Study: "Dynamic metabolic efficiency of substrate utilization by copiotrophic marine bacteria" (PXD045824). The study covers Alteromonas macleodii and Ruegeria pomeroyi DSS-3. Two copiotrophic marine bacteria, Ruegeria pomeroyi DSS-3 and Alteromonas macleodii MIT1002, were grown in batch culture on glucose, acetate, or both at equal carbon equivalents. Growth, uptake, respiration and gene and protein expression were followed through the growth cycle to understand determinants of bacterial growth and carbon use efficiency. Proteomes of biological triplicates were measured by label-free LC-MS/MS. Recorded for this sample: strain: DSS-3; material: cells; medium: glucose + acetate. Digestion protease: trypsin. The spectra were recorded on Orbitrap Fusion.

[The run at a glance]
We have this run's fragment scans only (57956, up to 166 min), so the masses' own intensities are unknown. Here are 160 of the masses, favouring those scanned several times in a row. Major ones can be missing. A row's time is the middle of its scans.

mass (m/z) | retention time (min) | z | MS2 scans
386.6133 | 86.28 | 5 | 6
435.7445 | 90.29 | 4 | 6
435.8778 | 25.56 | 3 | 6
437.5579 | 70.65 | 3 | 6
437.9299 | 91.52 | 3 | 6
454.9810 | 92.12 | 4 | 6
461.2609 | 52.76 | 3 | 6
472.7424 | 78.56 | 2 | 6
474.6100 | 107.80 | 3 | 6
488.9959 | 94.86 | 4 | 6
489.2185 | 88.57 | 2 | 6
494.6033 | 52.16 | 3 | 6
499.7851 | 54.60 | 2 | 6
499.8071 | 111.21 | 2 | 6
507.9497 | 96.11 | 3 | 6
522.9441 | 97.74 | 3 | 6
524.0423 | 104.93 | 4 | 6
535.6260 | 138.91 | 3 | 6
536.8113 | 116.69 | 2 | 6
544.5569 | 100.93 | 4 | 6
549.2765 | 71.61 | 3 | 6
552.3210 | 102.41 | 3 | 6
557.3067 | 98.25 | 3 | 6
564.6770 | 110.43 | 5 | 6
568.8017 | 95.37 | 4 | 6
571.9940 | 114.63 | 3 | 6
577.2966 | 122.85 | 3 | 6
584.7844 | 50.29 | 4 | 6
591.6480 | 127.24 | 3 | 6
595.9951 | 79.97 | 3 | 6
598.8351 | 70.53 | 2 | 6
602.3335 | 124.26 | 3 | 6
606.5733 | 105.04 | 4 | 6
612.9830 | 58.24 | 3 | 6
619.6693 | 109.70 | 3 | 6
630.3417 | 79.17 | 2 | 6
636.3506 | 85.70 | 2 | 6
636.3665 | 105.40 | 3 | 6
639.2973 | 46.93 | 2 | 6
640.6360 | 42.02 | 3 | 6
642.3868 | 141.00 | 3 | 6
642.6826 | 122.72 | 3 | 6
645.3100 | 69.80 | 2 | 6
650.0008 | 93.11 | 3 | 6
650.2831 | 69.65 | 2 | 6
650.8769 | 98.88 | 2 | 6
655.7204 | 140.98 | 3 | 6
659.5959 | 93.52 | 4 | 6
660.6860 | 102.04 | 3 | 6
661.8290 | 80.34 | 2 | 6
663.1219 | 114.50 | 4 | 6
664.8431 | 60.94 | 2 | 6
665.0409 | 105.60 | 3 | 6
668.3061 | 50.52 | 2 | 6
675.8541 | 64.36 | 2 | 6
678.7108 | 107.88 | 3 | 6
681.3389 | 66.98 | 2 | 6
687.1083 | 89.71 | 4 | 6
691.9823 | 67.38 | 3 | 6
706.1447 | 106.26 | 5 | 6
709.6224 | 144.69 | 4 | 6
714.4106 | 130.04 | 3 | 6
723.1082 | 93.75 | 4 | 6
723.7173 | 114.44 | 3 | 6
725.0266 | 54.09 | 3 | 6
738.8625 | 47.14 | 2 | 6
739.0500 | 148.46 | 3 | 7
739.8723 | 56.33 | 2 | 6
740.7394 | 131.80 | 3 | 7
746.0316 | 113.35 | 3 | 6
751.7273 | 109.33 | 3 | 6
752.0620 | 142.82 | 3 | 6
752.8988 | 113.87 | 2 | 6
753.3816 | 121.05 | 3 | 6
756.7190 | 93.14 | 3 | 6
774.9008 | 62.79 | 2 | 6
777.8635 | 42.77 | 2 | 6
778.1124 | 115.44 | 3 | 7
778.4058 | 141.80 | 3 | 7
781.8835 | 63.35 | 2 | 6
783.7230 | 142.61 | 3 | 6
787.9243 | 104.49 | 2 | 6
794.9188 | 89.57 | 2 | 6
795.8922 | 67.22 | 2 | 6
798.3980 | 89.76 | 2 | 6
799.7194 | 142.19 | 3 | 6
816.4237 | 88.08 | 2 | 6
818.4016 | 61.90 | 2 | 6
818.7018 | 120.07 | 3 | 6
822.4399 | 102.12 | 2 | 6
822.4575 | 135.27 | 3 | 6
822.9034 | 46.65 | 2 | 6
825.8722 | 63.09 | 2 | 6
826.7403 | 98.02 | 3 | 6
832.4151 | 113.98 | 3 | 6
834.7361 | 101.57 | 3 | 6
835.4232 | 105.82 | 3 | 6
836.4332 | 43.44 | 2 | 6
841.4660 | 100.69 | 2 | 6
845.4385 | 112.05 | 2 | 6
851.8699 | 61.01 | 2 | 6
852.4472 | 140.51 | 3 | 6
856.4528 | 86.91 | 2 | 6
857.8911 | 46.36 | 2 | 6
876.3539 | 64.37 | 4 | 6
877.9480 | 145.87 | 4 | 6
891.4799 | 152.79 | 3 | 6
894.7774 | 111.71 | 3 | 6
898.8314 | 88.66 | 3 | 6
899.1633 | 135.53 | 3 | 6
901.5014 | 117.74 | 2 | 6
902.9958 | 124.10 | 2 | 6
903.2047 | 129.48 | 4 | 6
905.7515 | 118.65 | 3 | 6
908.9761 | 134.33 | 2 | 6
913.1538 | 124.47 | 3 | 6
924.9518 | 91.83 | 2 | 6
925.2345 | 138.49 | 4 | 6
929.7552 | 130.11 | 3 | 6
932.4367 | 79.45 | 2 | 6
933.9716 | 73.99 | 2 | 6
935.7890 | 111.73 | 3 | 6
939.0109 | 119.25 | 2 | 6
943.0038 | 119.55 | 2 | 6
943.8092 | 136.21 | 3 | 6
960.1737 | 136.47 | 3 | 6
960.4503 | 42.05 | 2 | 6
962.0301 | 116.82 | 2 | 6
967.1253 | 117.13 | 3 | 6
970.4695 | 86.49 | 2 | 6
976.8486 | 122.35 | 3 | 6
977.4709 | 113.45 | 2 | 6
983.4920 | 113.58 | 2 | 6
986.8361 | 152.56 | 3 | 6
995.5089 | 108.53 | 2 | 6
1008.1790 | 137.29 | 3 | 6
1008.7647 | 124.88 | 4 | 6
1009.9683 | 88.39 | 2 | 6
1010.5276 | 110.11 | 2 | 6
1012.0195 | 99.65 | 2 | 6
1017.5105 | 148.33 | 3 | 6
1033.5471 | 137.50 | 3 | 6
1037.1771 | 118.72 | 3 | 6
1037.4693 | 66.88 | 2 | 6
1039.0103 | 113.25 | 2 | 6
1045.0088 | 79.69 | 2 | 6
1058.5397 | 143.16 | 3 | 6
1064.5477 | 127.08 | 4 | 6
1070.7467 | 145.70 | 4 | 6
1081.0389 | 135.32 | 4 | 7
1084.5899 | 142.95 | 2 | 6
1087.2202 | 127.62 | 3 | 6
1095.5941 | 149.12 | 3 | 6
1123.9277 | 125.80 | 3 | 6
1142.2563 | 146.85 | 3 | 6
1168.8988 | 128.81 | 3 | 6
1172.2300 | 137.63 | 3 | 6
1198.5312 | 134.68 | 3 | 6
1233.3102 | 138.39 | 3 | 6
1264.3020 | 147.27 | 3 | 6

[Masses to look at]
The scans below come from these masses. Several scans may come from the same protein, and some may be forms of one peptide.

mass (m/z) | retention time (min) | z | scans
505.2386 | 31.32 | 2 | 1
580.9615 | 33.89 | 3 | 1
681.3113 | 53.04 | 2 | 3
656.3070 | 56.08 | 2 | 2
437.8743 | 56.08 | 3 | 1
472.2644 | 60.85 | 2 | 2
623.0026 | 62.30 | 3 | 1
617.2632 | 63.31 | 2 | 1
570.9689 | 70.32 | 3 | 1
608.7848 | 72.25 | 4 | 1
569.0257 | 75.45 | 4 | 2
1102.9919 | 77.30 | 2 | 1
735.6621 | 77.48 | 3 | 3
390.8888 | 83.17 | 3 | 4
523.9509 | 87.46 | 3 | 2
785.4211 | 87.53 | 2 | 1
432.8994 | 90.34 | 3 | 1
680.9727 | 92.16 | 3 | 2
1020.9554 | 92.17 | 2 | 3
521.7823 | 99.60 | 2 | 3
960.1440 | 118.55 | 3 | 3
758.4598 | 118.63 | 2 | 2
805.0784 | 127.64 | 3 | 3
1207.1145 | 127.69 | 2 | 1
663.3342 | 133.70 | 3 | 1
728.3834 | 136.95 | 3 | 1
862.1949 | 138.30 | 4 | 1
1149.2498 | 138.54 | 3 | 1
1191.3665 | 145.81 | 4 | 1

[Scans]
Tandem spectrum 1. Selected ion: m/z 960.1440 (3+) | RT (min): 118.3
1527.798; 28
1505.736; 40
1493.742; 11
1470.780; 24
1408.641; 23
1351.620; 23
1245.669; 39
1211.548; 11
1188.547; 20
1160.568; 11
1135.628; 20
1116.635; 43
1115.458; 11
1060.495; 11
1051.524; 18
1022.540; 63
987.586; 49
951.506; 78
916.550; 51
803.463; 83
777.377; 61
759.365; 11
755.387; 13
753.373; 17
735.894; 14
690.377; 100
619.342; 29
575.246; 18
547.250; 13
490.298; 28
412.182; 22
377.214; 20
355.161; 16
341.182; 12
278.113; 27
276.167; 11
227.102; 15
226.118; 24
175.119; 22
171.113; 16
Peptide call: SKFGEEVPEGGAYGPQEEALIAELTTR
Confidence in the match: very high
Alternative assignments: nothing close
Ion assignments:
175.119 → y1
226.118 → int(PQ)
227.102 → int(PE)
276.167 → y2
355.161 → int(PQE)
377.214 → y3
412.182 → int(GPQE)
490.298 → y4
575.246 → int(PEGGAY)
619.342 → y5
690.377 → y6
735.894 → y13^2
759.365 → b7-H2O
777.377 → b7
803.463 → y7
916.550 → y8
987.586 → y9
1051.524 → y20^2
1060.495 → b10
1116.635 → y10
1188.547 → b12
1245.669 → y11
1351.620 → b13
1408.641 → b14
1470.780 → y13
1527.798 → y14

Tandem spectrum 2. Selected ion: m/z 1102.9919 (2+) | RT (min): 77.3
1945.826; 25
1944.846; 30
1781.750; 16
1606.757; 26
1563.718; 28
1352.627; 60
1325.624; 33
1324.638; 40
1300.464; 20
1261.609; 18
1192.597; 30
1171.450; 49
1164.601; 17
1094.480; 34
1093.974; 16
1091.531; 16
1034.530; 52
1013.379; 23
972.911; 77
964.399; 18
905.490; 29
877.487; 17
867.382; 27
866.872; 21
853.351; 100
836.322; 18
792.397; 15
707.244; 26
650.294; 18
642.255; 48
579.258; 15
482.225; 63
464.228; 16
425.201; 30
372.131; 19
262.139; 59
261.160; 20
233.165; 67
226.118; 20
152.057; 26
Peptide call: FLPDRYIEGTC[Carbamidomethyl]PNC[Carbamidomethyl]GYDK
Confidence in the match: very high
Alternative assignments: nothing close
Ion assignments:
233.165 → a2
261.160 → b2
262.139 → y2
372.131 → int(C[Carbamidomethyl]PN)
425.201 → y3
482.225 → y4
642.255 → y5
707.244 → int(PNC[Carbamidomethyl]GYD)
792.397 → b6
836.322 → y7-NH3
853.351 → y7
866.872 → y14^2
877.487 → a7
905.490 → b7
964.399 → y16-NH3^2
972.911 → y16^2
1013.379 → y8
1034.530 → b8
1093.974 → parent-H2O^2
1094.480 → parent-NH3^2
1164.601 → a10
1171.450 → y10
1192.597 → b10
1324.638 → a11
1352.627 → b11
1563.718 → b13

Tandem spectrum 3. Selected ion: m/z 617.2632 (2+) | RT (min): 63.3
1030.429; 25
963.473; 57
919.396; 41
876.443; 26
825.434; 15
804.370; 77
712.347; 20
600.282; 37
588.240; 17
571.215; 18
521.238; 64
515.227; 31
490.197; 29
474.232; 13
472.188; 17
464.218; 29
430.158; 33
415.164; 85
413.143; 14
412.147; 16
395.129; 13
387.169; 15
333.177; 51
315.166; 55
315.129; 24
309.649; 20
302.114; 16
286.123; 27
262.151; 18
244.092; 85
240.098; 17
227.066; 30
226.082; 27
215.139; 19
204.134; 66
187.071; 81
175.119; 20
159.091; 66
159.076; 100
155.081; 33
Peptide call: GEQDWPGMEGK
Confidence in the match: very high
Alternative assignments: nothing close
Ion assignments:
155.081 → int(PG)
159.076 → a2
159.091 → imm W
187.071 → b2
204.134 → y2
244.092 → int(QD)
286.123 → int(PGM)
302.114 → int(DW)
309.649 → y6^2
315.129 → b3
315.166 → y3-H2O
333.177 → y3
412.147 → b4-H2O
415.164 → int(PGME)
430.158 → b4
464.218 → y4
472.188 → int(PGMEG)
515.227 → y9-H2O^2
521.238 → y5
600.282 → y6-H2O
804.370 → y7
919.396 → y8
1030.429 → y9-NH3

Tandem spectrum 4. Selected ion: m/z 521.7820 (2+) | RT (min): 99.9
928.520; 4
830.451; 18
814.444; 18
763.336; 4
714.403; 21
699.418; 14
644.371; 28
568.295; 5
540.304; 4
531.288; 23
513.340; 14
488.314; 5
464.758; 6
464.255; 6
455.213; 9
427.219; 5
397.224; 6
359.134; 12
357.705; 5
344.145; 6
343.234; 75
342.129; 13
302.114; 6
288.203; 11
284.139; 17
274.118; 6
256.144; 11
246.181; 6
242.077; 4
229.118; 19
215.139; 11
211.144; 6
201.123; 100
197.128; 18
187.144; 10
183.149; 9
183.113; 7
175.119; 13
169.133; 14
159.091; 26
Peptide call: DLDWGIPVK
Confidence in the match: very high
Alternative assignments: nothing close
Ion assignments:
159.091 → imm W
169.133 → int(PV-CO)
197.128 → int(PV)
201.123 → a2
229.118 → b2
246.181 → y2
274.118 → int(DW-CO)
302.114 → int(DW)
343.234 → y3
344.145 → b3
359.134 → int(DWG)
513.340 → y5
699.418 → y6
814.444 → y7
Another precursor seems to contribute: LPWLGGELR, 2+, precursor 520.80. Ions: y1 175.119, b2 211.144, y2 288.203, b3 397.224, y5 531.288, y6 644.371, y7 830.451

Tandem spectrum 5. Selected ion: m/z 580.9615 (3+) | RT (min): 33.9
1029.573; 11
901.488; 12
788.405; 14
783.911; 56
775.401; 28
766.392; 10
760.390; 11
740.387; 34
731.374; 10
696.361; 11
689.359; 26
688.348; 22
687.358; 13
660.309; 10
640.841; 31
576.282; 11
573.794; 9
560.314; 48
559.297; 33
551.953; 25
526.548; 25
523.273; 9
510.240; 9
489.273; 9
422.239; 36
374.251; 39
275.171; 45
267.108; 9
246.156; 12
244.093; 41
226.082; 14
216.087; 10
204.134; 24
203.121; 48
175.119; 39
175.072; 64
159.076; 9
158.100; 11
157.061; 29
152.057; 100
Peptide call: SSSAQNHKLTQHFAGK
Confidence in the match: very high
Alternative assignments: nothing close
Ion assignments:
157.061 → b2-H2O
159.076 → int(SA)
175.072 → b2
204.134 → y2
244.093 → b3-H2O
275.171 → y3
422.239 → y4
551.953 → y15^3
559.297 → y5
640.841 → y11^2
687.358 → y6
696.361 → y12-NH3^2
740.387 → y13^2
775.401 → y14-NH3^2
783.911 → y14^2
788.405 → y7
901.488 → y8

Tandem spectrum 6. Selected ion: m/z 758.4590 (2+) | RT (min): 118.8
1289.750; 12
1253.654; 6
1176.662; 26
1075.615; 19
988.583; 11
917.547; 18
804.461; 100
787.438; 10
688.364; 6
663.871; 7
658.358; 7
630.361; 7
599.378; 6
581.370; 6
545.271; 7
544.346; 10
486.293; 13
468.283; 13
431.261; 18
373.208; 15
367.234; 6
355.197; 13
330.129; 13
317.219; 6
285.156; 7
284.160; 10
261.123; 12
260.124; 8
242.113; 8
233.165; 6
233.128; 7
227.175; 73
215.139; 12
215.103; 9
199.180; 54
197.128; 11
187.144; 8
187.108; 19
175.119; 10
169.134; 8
Peptide call: ILITSAIPYINGIK
Confidence in the match: very high
Alternative assignments: nothing close
Ion assignments:
187.144 → int(IT-CO)
197.128 → int(IT-H2O)
199.180 → a2
215.139 → int(IT)
227.175 → b2
233.128 → int(PY-CO)
242.113 → int(TSA-H2O)
260.124 → int(TSA)
261.123 → int(PY)
285.156 → int(ING)
317.219 → y3
373.208 → int(ITSA)
431.261 → y4
544.346 → y5
545.271 → int(PYING)
581.370 → b6-H2O
599.378 → b6
658.358 → int(PYINGI)
787.438 → y7-NH3
804.461 → y7
917.547 → y8
988.583 → y9
1075.615 → y10
1176.662 → y11
1289.750 → y12

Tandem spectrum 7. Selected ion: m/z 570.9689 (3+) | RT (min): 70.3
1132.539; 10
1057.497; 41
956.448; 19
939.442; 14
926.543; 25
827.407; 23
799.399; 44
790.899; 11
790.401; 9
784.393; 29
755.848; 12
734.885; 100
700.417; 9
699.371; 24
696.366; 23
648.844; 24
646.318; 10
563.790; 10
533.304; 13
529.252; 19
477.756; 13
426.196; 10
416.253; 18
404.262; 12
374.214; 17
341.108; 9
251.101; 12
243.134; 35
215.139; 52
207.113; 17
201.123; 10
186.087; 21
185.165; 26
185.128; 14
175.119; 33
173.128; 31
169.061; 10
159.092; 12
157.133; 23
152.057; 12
Peptide call: IEATGLWRPSPEAQR
Confidence in the match: moderate
Alternative assignments: IEATGLWRPTPDAQR - very low
More than one sequence is compatible with the scan.
Ion assignments under the best match:
159.092 → imm W
175.119 → y1
215.139 → a2
243.134 → b2
374.214 → y3
426.196 → int(PEAQ)
563.790 → y9^2
648.844 → y11^2
699.371 → y12^2
734.885 → y13^2
784.393 → y7
790.401 → y14-H2O^2
790.899 → y14-NH3^2
Another precursor seems to contribute: LAQGDGITEMYEKTR, 3+, precursor 571.28. Ions: b2 185.128, y3 404.262, y4 533.304, y5 696.366, y6 827.407, y7 956.448, y8 1057.497

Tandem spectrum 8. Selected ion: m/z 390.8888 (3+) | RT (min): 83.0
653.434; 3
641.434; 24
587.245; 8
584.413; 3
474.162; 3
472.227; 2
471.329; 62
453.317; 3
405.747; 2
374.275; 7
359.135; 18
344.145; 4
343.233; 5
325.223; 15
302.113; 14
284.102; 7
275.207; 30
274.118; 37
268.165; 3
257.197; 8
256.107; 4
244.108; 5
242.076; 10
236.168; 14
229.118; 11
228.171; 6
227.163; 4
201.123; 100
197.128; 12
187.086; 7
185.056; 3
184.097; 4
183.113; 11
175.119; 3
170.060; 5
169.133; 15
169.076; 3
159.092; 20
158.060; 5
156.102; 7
Relative to scan 4, this peptide measures about 128.10 Da heavier. Recurring here: scan 4's b2 and b3. Shifted by that mass: that scan's y2 to 374.275 (y3 here), y3 to 471.329 (y4 here), y5 to 641.434 (y6 here).
Peptide call: DLDWGIPVKK
Confidence in the match: very high
Alternative assignments: nothing close
Ion assignments:
159.092 → imm W
169.133 → int(PV-CO)
197.128 → int(PV)
201.123 → a2
228.171 → int(VK)
229.118 → b2
236.168 → y4^2
244.108 → int(WG)
257.197 → y2-H2O
268.165 → int(GIP)
274.118 → int(DW-CO)
275.207 → y2
302.113 → int(DW)
325.223 → int(PVK)
344.145 → b3
359.135 → int(DWG)
374.275 → y3
405.747 → y7-NH3^2
453.317 → y4-H2O
471.329 → y4
584.413 → y5
587.245 → b5
641.434 → y6

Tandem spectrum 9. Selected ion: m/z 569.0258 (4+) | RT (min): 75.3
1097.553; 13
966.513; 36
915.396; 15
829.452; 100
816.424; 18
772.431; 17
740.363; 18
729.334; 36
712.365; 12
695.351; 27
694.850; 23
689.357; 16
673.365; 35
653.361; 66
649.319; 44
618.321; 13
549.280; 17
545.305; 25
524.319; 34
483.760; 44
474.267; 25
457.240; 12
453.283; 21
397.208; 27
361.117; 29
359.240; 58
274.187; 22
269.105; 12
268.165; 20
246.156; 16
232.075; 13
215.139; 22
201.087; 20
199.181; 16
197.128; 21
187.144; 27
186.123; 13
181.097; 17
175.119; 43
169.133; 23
Peptide call: AGKPVAEYC[Carbamidomethyl]AEMHGVQADIAR
Confidence in the match: very high
Alternative assignments: nothing close
Ion assignments:
169.133 → int(PV-CO)
175.119 → y1
186.123 → int(GK)
197.128 → int(PV)
201.087 → int(AE)
232.075 → int(C[Carbamidomethyl]A)
246.156 → y2
268.165 → int(PVA)
269.105 → int(MH)
359.240 → y3
361.117 → int(C[Carbamidomethyl]AE)
397.208 → int(PVAE)
453.283 → b5
457.240 → y4-NH3
474.267 → y4
483.760 → y9^2
524.319 → b6
545.305 → y5
549.280 → y10^2
649.319 → y12^2
653.361 → b7
673.365 → y6
729.334 → y13^2
772.431 → y7
816.424 → b8
829.452 → y8
966.513 → y9
1097.553 → y10

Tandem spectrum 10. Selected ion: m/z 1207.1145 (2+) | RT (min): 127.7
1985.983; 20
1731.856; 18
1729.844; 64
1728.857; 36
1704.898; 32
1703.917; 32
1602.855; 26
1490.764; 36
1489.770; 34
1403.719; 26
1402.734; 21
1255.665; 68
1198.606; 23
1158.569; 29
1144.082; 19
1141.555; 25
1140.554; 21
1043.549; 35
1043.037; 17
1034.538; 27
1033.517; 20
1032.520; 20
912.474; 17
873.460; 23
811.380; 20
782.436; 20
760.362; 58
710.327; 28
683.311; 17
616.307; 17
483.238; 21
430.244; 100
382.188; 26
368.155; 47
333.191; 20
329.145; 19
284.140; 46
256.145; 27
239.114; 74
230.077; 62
Peptide call: DNVPFHTLSFPATLIGSGEPWK
Confidence in the match: very high
Alternative assignments: nothing close
Ion assignments:
230.077 → b2
239.114 → int(HT)
256.145 → int(PW-CO)
284.140 → int(PW)
329.145 → b3
333.191 → y2
382.188 → int(PFH)
430.244 → y3
483.238 → int(PFHT)
616.307 → y5
710.327 → b6
760.362 → y7
811.380 → b7
912.474 → y17-NH3^2
1034.538 → y19-NH3^2
1043.037 → y19^2
1140.554 → b10-H2O
1141.555 → b10-H2O isotope
1158.569 → b10
1198.606 → parent-NH3^2
1255.665 → y12
1402.734 → y13
1489.770 → y14
1490.764 → y14 isotope
1602.855 → y15
1703.917 → y16

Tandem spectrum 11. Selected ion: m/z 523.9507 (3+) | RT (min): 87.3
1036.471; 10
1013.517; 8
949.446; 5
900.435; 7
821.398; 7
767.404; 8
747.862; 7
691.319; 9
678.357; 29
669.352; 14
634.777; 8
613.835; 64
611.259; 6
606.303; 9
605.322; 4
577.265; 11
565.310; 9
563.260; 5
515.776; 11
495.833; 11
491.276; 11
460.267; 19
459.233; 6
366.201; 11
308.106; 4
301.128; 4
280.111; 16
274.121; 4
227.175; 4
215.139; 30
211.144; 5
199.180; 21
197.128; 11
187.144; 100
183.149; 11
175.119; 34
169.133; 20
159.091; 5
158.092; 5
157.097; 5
Peptide call: TLEPVLADRDWVR
Confidence in the match: very high
Alternative assignments: nothing close
Ion assignments:
158.092 → y1-NH3
159.091 → imm W
175.119 → y1
187.144 → a2
197.128 → b2-H2O
215.139 → b2
366.201 → y5^2
459.233 → y7^2
460.267 → y3
515.776 → y8^2
565.310 → y9^2
605.322 → y10-NH3^2
613.835 → y10^2
669.352 → y11-H2O^2
678.357 → y11^2
900.435 → y7-NH3
1013.517 → y8-NH3
Another precursor seems to contribute: LIC[Carbamidomethyl]FSDDLDGMRK, 3+, precursor 523.92. Ions: b2 227.175, y4 491.276, y5 606.303, y8 949.446, y9 1036.471

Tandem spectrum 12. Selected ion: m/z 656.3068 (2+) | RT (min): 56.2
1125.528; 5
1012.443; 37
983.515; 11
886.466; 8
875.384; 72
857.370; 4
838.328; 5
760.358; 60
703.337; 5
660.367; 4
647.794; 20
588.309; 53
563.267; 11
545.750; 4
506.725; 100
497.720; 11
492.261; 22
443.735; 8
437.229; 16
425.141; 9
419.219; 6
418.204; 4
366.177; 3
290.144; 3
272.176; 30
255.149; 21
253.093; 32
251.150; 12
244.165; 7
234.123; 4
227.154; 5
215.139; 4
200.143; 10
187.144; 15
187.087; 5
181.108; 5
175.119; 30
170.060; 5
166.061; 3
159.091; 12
Peptide call: WLHDGDGLQDR
Confidence in the match: very high
Alternative assignments: nothing close
Ion assignments:
159.091 → imm W
175.119 → y1
251.150 → int(LH)
253.093 → int(HD)
272.176 → a2
290.144 → y2
366.177 → int(LHD)
418.204 → y3
419.219 → b3-H2O
425.141 → int(HDGD)
437.229 → b3
497.720 → y9-H2O^2
506.725 → y9^2
563.267 → y10^2
588.309 → y5
647.794 → parent-NH3^2
703.337 → y6
760.358 → y7
857.370 → y8-H2O
875.384 → y8
1012.443 → y9
1125.528 → y10

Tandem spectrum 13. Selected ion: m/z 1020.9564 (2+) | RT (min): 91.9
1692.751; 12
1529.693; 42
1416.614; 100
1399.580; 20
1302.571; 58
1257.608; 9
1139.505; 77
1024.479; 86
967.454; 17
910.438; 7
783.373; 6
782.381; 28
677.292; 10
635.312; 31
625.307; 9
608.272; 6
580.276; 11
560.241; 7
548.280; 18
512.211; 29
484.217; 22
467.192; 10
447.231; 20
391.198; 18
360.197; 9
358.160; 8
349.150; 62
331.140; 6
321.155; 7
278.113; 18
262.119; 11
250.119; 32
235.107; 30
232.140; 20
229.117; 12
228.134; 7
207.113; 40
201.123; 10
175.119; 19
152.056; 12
Peptide call: SFNYLNYDGGQFSTSQGR
Confidence in the match: very high
Alternative assignments: nothing close
Ion assignments:
175.119 → y1
207.113 → a2
228.134 → int(LN)
232.140 → y2
235.107 → b2
250.119 → int(NY-CO)
262.119 → int(FN)
278.113 → int(NY)
321.155 → a3
331.140 → b3-H2O
349.150 → b3
360.197 → y3
391.198 → int(NYL)
447.231 → y4
484.217 → a4
512.211 → b4
548.280 → y5
608.272 → b5-NH3
635.312 → y6
782.381 → y7
910.438 → y8
967.454 → y9
1024.479 → y10
1139.505 → y11
1302.571 → y12
1399.580 → y13-NH3
1416.614 → y13
1529.693 → y14
1692.751 → y15

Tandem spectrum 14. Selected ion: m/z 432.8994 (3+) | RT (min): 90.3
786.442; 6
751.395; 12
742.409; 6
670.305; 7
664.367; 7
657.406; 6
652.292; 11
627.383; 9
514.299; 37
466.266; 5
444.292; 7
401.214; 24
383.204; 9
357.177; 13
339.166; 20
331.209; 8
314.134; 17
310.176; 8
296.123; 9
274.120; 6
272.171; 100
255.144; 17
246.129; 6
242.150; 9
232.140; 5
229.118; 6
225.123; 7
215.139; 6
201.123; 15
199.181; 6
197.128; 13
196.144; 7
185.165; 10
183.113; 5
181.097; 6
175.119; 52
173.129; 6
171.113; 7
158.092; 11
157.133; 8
Peptide call: QLDPTDLIEPR
Confidence in the match: very high
Alternative assignments: nothing close
Ion assignments:
158.092 → y1-NH3
175.119 → y1
201.123 → int(LD-CO)
225.123 → b2-NH3
229.118 → int(LD)
242.150 → b2
255.144 → y2-NH3
272.171 → y2
296.123 → int(DPT-H2O)
314.134 → int(DPT)
339.166 → b3-H2O
357.177 → b3
383.204 → y3-H2O
401.214 → y3
514.299 → y4
627.383 → y5
652.292 → b6-H2O
670.305 → b6
742.409 → y6

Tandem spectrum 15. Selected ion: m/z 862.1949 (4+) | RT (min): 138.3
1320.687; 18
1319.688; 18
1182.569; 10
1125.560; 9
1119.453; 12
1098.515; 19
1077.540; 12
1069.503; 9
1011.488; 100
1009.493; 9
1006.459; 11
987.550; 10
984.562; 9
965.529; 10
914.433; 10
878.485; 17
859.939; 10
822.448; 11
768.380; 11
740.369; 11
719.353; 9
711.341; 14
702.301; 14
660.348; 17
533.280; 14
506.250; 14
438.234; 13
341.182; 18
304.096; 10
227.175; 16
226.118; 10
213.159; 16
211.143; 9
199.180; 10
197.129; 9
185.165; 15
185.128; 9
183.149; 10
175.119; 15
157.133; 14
Peptide call: VLAEPRPDMPDEALLAVFSQAAIPSSPYAYAR
Confidence in the match: high
Alternative assignments: nothing close
Ion assignments:
175.119 → y1
185.165 → a2
213.159 → b2
506.250 → y9^2
711.341 → b13^2
740.369 → y6
859.939 → b16^2
878.485 → b8
914.433 → y8
1011.488 → y9

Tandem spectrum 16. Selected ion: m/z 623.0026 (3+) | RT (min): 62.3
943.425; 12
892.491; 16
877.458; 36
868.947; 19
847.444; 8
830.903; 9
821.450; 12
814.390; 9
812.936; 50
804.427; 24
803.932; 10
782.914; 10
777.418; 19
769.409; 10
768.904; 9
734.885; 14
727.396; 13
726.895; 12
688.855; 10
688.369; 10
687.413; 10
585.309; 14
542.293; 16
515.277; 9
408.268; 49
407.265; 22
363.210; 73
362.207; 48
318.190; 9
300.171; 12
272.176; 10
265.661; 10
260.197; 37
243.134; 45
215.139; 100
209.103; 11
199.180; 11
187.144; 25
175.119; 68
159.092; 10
Peptide call: IEATGLWRPSPEAQRR
Confidence in the match: moderate
Alternative assignments: IEATGLWRPTPDAQRR - very low
More than one sequence is compatible with the scan.
Ion assignments under the best match:
159.092 → imm W
175.119 → y1
215.139 → a2
243.134 → b2
265.661 → y4^2
272.176 → int(LW-CO)
300.171 → int(LW)
542.293 → y14^3
585.309 → y15^3
726.895 → y12^2
727.396 → y12^2 isotope
777.418 → y13^2
803.932 → y14-H2O^2
804.427 → y14-NH3^2
812.936 → y14^2
868.947 → y15-NH3^2
877.458 → y15^2

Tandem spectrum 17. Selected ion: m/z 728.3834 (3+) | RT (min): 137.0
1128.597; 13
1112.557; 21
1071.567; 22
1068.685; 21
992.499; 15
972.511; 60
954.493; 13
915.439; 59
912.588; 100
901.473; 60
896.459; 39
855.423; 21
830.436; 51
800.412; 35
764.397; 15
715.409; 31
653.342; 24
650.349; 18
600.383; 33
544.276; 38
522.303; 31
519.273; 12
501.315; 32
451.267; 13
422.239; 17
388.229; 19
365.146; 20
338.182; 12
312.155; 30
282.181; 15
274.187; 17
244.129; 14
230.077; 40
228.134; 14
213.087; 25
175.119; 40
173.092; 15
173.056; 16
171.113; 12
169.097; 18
Peptide call: no reliable match
A peptide near this m/z would explain some peaks: DGGYPPLNLDNIDFMALYR, 3+, precursor 728.69. Ions: b2 173.056, y1 175.119, b3 230.077, y2 338.182, y3 451.267, y4 522.303, y5 653.342, y6 800.412, y7 915.439

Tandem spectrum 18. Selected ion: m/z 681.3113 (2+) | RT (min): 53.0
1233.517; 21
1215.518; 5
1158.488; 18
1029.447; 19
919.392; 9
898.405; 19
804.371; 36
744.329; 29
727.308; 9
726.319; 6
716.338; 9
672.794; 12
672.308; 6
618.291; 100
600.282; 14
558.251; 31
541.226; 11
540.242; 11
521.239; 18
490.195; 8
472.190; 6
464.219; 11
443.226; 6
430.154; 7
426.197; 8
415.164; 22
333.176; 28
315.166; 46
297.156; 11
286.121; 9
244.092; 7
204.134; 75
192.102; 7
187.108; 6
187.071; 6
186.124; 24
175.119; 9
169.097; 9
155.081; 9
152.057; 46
Against scan 3, the neutral mass is about 128.10 Da heavier. Shared peaks include that scan's y2, y3, y4, y5, y7 and y8. Moved by the same mass: scan 3's b2 to 315.166 (b3 here), b3 to 443.226 (b4 here), b4 to 558.251 (b5 here).
Peptide call: KGEQDWPGMEGK
Confidence in the match: very high
Alternative assignments: nothing close
Ion assignments:
155.081 → int(PG)
169.097 → b2-NH3
186.124 → b2
187.071 → int(GE)
187.108 → y2-NH3
204.134 → y2
244.092 → int(QD)
286.121 → int(PGM)
297.156 → b3-H2O
315.166 → b3
333.176 → y3
415.164 → int(PGME)
426.197 → b4-NH3
430.154 → int(GEQD)
443.226 → b4
464.219 → y4
521.239 → y5
540.242 → b5-H2O
541.226 → b5-NH3
558.251 → b5
600.282 → y6-H2O
618.291 → y6
672.308 → parent-H2O^2
672.794 → parent-NH3^2
716.338 → a6
726.319 → b6-H2O
727.308 → b6-NH3
744.329 → b6
804.371 → y7
898.405 → b8
919.392 → y8
1029.447 → b9
1158.488 → b10
1215.518 → b11
1233.517 → y11

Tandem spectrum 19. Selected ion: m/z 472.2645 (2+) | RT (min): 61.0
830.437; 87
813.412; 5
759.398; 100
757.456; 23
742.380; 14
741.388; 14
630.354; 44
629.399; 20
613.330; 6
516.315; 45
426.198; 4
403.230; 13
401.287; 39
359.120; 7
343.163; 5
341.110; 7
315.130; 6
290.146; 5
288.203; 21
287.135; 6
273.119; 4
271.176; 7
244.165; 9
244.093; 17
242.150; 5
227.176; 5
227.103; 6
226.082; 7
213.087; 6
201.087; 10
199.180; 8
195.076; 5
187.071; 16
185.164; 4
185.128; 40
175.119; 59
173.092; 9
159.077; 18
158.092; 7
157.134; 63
Peptide call: LAENDLIR
Confidence in the match: very high
Alternative assignments: nothing close
Ion assignments:
157.134 → a2
158.092 → y1-NH3
173.092 → int(AE-CO)
175.119 → y1
185.128 → b2
199.180 → int(LI-CO)
201.087 → int(AE)
226.082 → int(EN-H2O)
227.176 → int(LI)
244.093 → int(EN)
271.176 → y2-NH3
288.203 → y2
315.130 → int(AEN)
341.110 → int(END-H2O)
343.163 → int(NDL)
359.120 → int(END)
401.287 → y3
516.315 → y4
613.330 → y5-NH3
630.354 → y5
741.388 → y6-H2O
742.380 → y6-NH3
759.398 → y6
813.412 → y7-NH3
830.437 → y7

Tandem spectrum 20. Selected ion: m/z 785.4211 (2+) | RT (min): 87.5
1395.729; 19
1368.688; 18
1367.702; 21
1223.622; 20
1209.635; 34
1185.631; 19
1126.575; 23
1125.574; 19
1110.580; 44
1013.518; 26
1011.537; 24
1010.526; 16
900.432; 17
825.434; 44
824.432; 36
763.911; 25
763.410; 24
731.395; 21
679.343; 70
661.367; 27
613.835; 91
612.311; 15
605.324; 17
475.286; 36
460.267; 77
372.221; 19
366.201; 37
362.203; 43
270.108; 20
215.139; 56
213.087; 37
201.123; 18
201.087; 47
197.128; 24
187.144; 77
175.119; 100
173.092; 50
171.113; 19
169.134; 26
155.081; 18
The same neutral mass as scan 11, at another charge and at about the same time. Recurring here: scan 11's b2, y1, y3 and y10^2.
Peptide call: TLEPVLADRDWVR
Confidence in the match: high
Alternative assignments: nothing close
Ion assignments:
175.119 → y1
187.144 → a2
197.128 → b2-H2O
215.139 → b2
460.267 → y3
605.324 → y10-NH3^2
613.835 → y10^2
731.395 → y5
900.432 → y7-NH3
1013.518 → y8-NH3
1110.580 → b10
1209.635 → y10-NH3
1395.729 → b12
Another precursor seems to contribute: AESGPDSVYWLGSAK, 2+, precursor 783.87. Ions: b2 201.087, y4 362.203, y5 475.286, y6 661.367, y7 824.432, y9 1010.526

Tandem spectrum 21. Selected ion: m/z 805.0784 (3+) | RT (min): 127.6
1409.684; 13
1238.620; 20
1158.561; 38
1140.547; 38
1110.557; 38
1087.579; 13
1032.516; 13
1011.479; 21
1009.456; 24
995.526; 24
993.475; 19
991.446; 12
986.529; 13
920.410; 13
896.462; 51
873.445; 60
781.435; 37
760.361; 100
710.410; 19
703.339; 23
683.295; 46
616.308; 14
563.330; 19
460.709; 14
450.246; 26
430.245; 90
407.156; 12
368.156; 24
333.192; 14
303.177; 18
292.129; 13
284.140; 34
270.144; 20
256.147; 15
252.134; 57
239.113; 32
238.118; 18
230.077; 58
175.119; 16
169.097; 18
The same neutral mass as scan 10, in a different charge state and at about the same time. The peaks in common include scan 10's b2, b10, y2, y3, y5 and y7.
Peptide call: DNVPFHTLSFPATLIGSGEPWK
Confidence in the match: very high
Alternative assignments: nothing close
Ion assignments:
169.097 → int(PA)
230.077 → b2
252.134 → int(PAT-H2O)
270.144 → int(PAT)
284.140 → int(PW)
333.192 → y2
430.245 → y3
616.308 → y5
703.339 → y6
760.361 → y7
873.445 → y8
986.529 → y9
993.475 → b9-H2O
1011.479 → b9
1087.579 → y10
1140.547 → b10-H2O
1158.561 → b10
1409.684 → b13-H2O
Another precursor seems to contribute: THELSDPGTAYQDVDAFLFGAR, 3+, precursor 804.05. Ions: y1 175.119, b2 239.113, y3 303.177, b3 368.156, y4 450.246, y5 563.330, b6 683.295, y7 781.435, y8 896.462, y9 995.526, b10 1009.456, y10 1110.557, y11 1238.620

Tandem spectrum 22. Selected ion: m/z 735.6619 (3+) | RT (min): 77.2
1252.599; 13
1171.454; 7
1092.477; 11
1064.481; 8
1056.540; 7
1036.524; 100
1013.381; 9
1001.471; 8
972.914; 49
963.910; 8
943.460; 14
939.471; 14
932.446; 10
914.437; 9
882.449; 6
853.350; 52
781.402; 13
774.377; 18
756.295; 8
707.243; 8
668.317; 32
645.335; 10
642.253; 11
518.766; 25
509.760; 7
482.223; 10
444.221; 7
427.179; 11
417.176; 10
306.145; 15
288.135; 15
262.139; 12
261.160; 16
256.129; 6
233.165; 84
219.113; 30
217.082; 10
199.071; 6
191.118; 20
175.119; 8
Same neutral mass as scan 2, at another charge and at about the same time. The peaks in common include that scan's b2, y2, y4, y5, y7, y8, y10 and y16^2.
Peptide call: FLPDRYIEGTC[Carbamidomethyl]PNC[Carbamidomethyl]GYDK
Confidence in the match: high
Alternative assignments: nothing close
Ion assignments:
233.165 → a2
261.160 → b2
262.139 → y2
427.179 → y7^2
482.223 → y4
642.253 → y5
645.335 → int(PDRYI)
707.243 → int(PNC[Carbamidomethyl]GYD)
756.295 → y6
774.377 → int(PDRYIE)
853.350 → y7
963.910 → b16-NH3^2
972.914 → y16^2
1013.381 → y8
1171.454 → y10
Another precursor seems to contribute: FASEPGTIGYIC[Carbamidomethyl]R, 2+, precursor 735.85. Ions: y1 175.119, b2 219.113, b3 306.145, y5 668.317, y6 781.402, y7 882.449, y8 939.471, y9 1036.524, y11 1252.599

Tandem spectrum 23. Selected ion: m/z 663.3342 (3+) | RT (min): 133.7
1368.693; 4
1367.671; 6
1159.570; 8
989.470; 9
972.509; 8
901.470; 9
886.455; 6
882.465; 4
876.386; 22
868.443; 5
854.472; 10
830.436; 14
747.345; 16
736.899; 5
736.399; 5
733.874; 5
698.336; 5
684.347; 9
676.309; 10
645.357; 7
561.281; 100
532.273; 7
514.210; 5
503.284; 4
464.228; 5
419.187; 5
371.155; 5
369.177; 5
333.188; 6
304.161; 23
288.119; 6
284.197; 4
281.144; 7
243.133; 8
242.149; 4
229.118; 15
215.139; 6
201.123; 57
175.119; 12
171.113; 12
Peptide call: DITGETVLGLIEADPMTGR
Confidence in the match: high
Alternative assignments: nothing close
Ion assignments:
175.119 → y1
201.123 → a2
215.139 → int(IT)
229.118 → b2
243.133 → int(IE)
281.144 → y5^2
284.197 → int(LGL)
288.119 → int(TGE)
333.188 → y3
369.177 → b4-H2O
464.228 → y4
561.281 → y5
676.309 → y6
698.336 → b7-H2O
736.899 → y14^2
747.345 → y7
868.443 → b9-H2O
876.386 → y8
886.455 → b9
989.470 → y9
1159.570 → y11
Another precursor seems to contribute: VAADDILRPGTEEVLVAAGQLIDER, 4+, precursor 663.35. Ions: b2 171.113, b3 242.149, y2 304.161, y3 419.187, y4 532.273, y5 645.357, y7 830.436, b8 854.472, y8 901.470, y9 972.509, b13 1367.671

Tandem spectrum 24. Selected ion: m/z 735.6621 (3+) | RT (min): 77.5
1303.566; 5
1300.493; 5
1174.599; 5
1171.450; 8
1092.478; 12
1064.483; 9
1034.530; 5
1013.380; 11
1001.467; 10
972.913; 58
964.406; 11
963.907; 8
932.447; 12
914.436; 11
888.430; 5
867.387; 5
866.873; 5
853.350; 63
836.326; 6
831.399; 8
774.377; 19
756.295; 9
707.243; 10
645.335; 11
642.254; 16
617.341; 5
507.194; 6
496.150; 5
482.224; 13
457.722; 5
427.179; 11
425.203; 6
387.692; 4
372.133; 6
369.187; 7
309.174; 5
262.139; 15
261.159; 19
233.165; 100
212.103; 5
Same precursor as scan 22 and at about the same time. Shared peaks include that scan's y4, y5, y6, y7, y7^2, y8, y10 and y16^2.
Peptide call: FLPDRYIEGTC[Carbamidomethyl]PNC[Carbamidomethyl]GYDK
Confidence in the match: very high
Alternative assignments: nothing close
Ion assignments:
212.103 → int(PN)
233.165 → a2
261.159 → b2
262.139 → y2
369.187 → int(PDR)
372.133 → int(C[Carbamidomethyl]PN)
425.203 → y3
427.179 → y7^2
482.224 → y4
496.150 → int(C[Carbamidomethyl]GYD)
507.194 → y8^2
642.254 → y5
645.335 → int(PDRYI)
707.243 → int(PNC[Carbamidomethyl]GYD)
756.295 → y6
774.377 → int(PDRYIE)
836.326 → y7-NH3
853.350 → y7
866.873 → y14^2
963.907 → b16-NH3^2
964.406 → y16-NH3^2
972.913 → y16^2
1013.380 → y8
1034.530 → b8
1171.450 → y10
1300.493 → y11

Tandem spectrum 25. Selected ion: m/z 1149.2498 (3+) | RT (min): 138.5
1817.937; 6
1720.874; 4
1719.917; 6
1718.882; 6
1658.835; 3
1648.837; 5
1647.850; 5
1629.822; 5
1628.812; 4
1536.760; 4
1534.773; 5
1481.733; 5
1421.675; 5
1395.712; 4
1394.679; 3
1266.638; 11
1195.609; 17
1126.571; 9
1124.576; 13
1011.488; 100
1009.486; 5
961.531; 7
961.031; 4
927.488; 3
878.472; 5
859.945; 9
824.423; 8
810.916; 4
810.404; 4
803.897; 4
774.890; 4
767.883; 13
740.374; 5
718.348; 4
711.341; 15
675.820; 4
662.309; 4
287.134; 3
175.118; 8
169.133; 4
The same neutral mass as scan 15, at another charge and at about the same time. The peaks in common include scan 15's b8, b13^2, b16^2, y1, y6 and y9.
Peptide call: VLAEPRPDMPDEALLAVFSQAAIPSSPYAYAR
Confidence in the match: high
Alternative assignments: nothing close
Ion assignments:
175.118 → y1
287.134 → int(SQA)
675.820 → b12^2
711.341 → b13^2
740.374 → y6
767.883 → b14^2
824.423 → b15^2
859.945 → b16^2
878.472 → b8
1011.488 → y9
1124.576 → y10
1195.609 → y11
1266.638 → y12
1421.675 → b13
1481.733 → y14
1534.773 → b14
1628.812 → y15
1629.822 → b15-H2O
1647.850 → b15
1718.882 → b16
1817.937 → b17

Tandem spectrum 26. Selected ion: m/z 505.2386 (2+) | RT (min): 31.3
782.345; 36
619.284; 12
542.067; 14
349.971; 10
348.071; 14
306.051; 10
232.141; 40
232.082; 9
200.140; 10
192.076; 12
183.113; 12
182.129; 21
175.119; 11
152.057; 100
Peptide call: QVYSNADGR
Confidence in the match: very high
Alternative assignments: nothing close
Ion assignments:
175.119 → y1
200.140 → a2
232.141 → y2
619.284 → y6
782.345 → y7

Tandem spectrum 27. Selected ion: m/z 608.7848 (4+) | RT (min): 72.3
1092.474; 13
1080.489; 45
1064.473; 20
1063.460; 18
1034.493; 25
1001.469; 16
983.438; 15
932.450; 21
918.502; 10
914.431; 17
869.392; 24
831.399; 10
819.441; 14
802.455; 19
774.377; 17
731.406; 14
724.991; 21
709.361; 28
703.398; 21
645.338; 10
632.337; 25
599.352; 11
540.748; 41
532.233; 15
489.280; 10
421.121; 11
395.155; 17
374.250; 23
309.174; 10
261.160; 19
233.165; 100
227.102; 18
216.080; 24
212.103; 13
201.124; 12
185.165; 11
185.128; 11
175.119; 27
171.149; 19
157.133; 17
Relative to scan 2, the neutral mass is about 227.14 Da heavier. Shared peaks include scan 2's b2. Shifted by that mass: scan 2's y2 to 489.280 (y4 here), y4 to 709.361 (y6 here), y5 to 869.392 (y7 here), y7 to 1080.489 (y9 here).
Peptide call: FLPDRYIEGTC[Carbamidomethyl]PNC[Carbamidomethyl]GYDKAR
Confidence in the match: high
Alternative assignments: nothing close
Ion assignments:
175.119 → y1
212.103 → int(PN)
233.165 → a2
261.160 → b2
374.250 → y3
489.280 → y4
532.233 → y9-NH3^2
540.748 → y9^2
645.338 → int(PDRYI)
709.361 → y6
774.377 → int(PDRYIE)
869.392 → y7
983.438 → y8
1063.460 → y9-NH3
1064.473 → y9-NH3 isotope
1080.489 → y9

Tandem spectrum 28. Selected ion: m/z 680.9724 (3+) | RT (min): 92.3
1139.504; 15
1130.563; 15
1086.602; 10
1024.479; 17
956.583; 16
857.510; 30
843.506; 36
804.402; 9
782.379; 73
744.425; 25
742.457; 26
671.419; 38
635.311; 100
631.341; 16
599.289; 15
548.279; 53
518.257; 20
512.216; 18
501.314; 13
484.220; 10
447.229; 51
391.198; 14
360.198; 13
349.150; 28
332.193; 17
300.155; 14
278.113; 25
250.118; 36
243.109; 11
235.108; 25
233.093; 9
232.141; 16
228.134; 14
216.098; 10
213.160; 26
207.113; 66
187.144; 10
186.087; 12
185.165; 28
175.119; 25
The same neutral mass as scan 13, in a different charge state and at about the same time. Recurring here: scan 13's y2, y3, y4, y5, y6, y7, y10 and y11.
Peptide call: SFNYLNYDGGQFSTSQGR
Confidence in the match: very high
Alternative assignments: nothing close
Ion assignments:
175.119 → y1
186.087 → int(GQ)
207.113 → a2
216.098 → int(SQ)
228.134 → int(LN)
232.141 → y2
235.108 → b2
243.109 → int(GGQ)
250.118 → int(NY-CO)
278.113 → int(NY)
349.150 → b3
360.198 → y3
391.198 → int(NYL)
447.229 → y4
484.220 → a4
512.216 → b4
548.279 → y5
635.311 → y6
782.379 → y7
1024.479 → y10
1139.504 → y11
Another precursor seems to contribute: MGSGAVLLIADAGGK, 2+, precursor 680.37. Ions: y4 332.193, y6 518.257, y7 631.341, y8 744.425, y9 857.510, y10 956.583

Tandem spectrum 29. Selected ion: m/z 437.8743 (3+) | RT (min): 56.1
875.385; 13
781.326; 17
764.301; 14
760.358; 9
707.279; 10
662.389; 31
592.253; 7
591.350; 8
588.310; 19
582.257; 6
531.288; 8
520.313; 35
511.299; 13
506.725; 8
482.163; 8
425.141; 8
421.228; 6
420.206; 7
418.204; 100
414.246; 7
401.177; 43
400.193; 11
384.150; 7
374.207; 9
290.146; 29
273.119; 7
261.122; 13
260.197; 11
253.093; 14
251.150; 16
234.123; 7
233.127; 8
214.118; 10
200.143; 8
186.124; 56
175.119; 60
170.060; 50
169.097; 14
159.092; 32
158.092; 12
The same neutral mass as scan 12, at another charge and at about the same time. Recurring here: that scan's y1, y2, y3, y5, y7, y8 and y9^2.
Peptide call: WLHDGDGLQDR
Confidence in the match: very high
Alternative assignments: nothing close
Ion assignments:
158.092 → y1-NH3
159.092 → imm W
175.119 → y1
251.150 → int(LH)
253.093 → int(HD)
273.119 → y2-NH3
290.146 → y2
400.193 → y3-H2O
401.177 → y3-NH3
418.204 → y3
425.141 → int(HDGD)
506.725 → y9^2
531.288 → y4
588.310 → y5
760.358 → y7
781.326 → b7
875.385 → y8

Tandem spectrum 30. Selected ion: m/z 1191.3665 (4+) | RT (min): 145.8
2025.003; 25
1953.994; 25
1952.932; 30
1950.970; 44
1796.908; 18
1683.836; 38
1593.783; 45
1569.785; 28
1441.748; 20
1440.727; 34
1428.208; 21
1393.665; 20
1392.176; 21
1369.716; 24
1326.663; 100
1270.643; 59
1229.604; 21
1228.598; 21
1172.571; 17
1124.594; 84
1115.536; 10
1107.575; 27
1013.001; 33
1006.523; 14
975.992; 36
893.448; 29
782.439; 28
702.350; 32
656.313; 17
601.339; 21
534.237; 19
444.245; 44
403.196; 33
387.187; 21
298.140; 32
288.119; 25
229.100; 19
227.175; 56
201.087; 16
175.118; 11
Peptide call: unassigned

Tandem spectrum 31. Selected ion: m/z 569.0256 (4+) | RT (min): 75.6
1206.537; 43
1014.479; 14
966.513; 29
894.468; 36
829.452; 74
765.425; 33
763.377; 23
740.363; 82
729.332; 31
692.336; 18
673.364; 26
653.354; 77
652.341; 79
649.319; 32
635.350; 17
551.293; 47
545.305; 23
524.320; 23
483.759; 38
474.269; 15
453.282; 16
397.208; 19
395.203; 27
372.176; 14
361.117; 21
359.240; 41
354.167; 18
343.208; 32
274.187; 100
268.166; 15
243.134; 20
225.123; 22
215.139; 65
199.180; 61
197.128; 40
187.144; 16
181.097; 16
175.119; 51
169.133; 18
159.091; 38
The same precursor as scan 9 and at about the same time. Shared peaks include scan 9's y4, y5, y6, y8, y9, y9^2, y12^2 and y13^2.
Peptide call: AGKPVAEYC[Carbamidomethyl]AEMHGVQADIAR
Confidence in the match: very high
Alternative assignments: nothing close
Ion assignments:
175.119 → y1
268.166 → int(PVA)
359.240 → y3
361.117 → int(C[Carbamidomethyl]AE)
397.208 → int(PVAE)
453.282 → b5
474.269 → y4
483.759 → y9^2
524.320 → b6
545.305 → y5
635.350 → b7-H2O
649.319 → y12^2
673.364 → y6
729.332 → y13^2
829.452 → y8
966.513 → y9
1014.479 → b19^2
Another precursor seems to contribute: ELEITGVGYR, 2+, precursor 568.80. Ions: b2 243.134, b3 372.176, y3 395.203, y5 551.293, y6 652.341, y7 765.425, y8 894.468

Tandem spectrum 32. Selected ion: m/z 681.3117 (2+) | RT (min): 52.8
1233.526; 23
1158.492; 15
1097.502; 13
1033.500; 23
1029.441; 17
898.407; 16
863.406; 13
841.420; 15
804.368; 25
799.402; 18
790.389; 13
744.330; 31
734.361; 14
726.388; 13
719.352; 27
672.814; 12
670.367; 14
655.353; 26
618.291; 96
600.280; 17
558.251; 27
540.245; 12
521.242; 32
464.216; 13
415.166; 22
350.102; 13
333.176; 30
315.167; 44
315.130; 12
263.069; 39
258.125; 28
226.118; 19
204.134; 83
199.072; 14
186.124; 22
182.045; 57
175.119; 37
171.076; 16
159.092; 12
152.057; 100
The same precursor as scan 18 and at about the same time. Shared peaks include that scan's b10, y2, y3, y4, y5, y6, y7 and y11.
Peptide call: KGEQDWPGMEGK
Confidence in the match: very high
Alternative assignments: nothing close
Ion assignments:
159.092 → imm W
186.124 → b2
204.134 → y2
315.130 → int(GEQ)
315.167 → b3
333.176 → y3
415.166 → int(PGME)
464.216 → y4
521.242 → y5
540.245 → b5-H2O
558.251 → b5
600.280 → y6-H2O
618.291 → y6
744.330 → b6
804.368 → y7
898.407 → b8
1029.441 → b9
1158.492 → b10
1233.526 → y11
Another precursor seems to contribute: DM[Oxidation]SFENVM[Oxidation]AQR, 2+, precursor 680.29. Ions: y1 175.119, b2 263.069, b3 350.102, y6 734.361, y7 863.406, y9 1097.502

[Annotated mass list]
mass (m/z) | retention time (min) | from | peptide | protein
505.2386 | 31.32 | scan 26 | QVYSNADGR | metG
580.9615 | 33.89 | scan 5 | SSSAQNHKLTQHFAGK | metG
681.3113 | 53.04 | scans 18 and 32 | KGEQDWPGMEGK | metG
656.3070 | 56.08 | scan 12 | WLHDGDGLQDR | metG
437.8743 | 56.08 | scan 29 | WLHDGDGLQDR | metG
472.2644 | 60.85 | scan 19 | LAENDLIR | metG
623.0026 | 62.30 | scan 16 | IEATGLWRPSPEAQRR (uncertain) | Uncharacterized protein (Q5LPC4), if the peptide is right
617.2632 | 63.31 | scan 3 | GEQDWPGMEGK | metG
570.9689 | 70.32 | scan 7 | IEATGLWRPSPEAQR (uncertain) | Uncharacterized protein (Q5LPC4), if the peptide is right
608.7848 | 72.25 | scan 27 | FLPDRYIEGTC[Carbamidomethyl]PNC[Carbamidomethyl]GYDKAR | metG
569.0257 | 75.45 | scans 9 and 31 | AGKPVAEYC[Carbamidomethyl]AEMHGVQADIAR | metG
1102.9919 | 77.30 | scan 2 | FLPDRYIEGTC[Carbamidomethyl]PNC[Carbamidomethyl]GYDK | metG
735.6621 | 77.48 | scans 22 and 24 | FLPDRYIEGTC[Carbamidomethyl]PNC[Carbamidomethyl]GYDK | metG
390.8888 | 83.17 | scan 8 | DLDWGIPVKK | metG
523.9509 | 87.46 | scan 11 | TLEPVLADRDWVR | Uncharacterized protein (Q5LPC4)
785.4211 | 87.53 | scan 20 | TLEPVLADRDWVR | Uncharacterized protein (Q5LPC4)
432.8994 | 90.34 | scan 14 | QLDPTDLIEPR | metG
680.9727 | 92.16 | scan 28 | SFNYLNYDGGQFSTSQGR | metG
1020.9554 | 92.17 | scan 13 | SFNYLNYDGGQFSTSQGR | metG
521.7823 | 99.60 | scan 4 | DLDWGIPVK | metG
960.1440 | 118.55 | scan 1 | SKFGEEVPEGGAYGPQEEALIAELTTR | metG
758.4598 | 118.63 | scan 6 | ILITSAIPYINGIK | metG
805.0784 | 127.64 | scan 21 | DNVPFHTLSFPATLIGSGEPWK | metG
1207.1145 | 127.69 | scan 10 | DNVPFHTLSFPATLIGSGEPWK | metG
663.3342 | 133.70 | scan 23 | DITGETVLGLIEADPMTGR | Uncharacterized protein (Q5LPC4)
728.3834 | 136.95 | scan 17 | unlabelled | -
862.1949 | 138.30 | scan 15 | VLAEPRPDMPDEALLAVFSQAAIPSSPYAYAR | Uncharacterized protein (Q5LPC4)
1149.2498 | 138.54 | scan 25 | VLAEPRPDMPDEALLAVFSQAAIPSSPYAYAR | Uncharacterized protein (Q5LPC4)
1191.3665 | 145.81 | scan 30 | unlabelled | -

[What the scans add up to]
- Scans 1, 2, 3, 4, 5, 6, 8, 9, 10, 12, 13, 14, 18, 19, 21, 22, 24, 26, 27, 28, 29, 31 and 32: 16 peptides of Methionine--tRNA ligase (metG, Q5LTL1). These scans cover residues 4-17, 63-83, 95-118, 124-152, 162-172, 221-231, 236-256, 308-329, 336-353 and 415-441 of its 572 residues.
- Scans 11, 15, 20, 23 and 25: 3 peptides of Uncharacterized protein (SPO2924, Q5LPC4). These scans cover residues 309-372 of its 379 residues. Scans 7 and 16 may belong here too.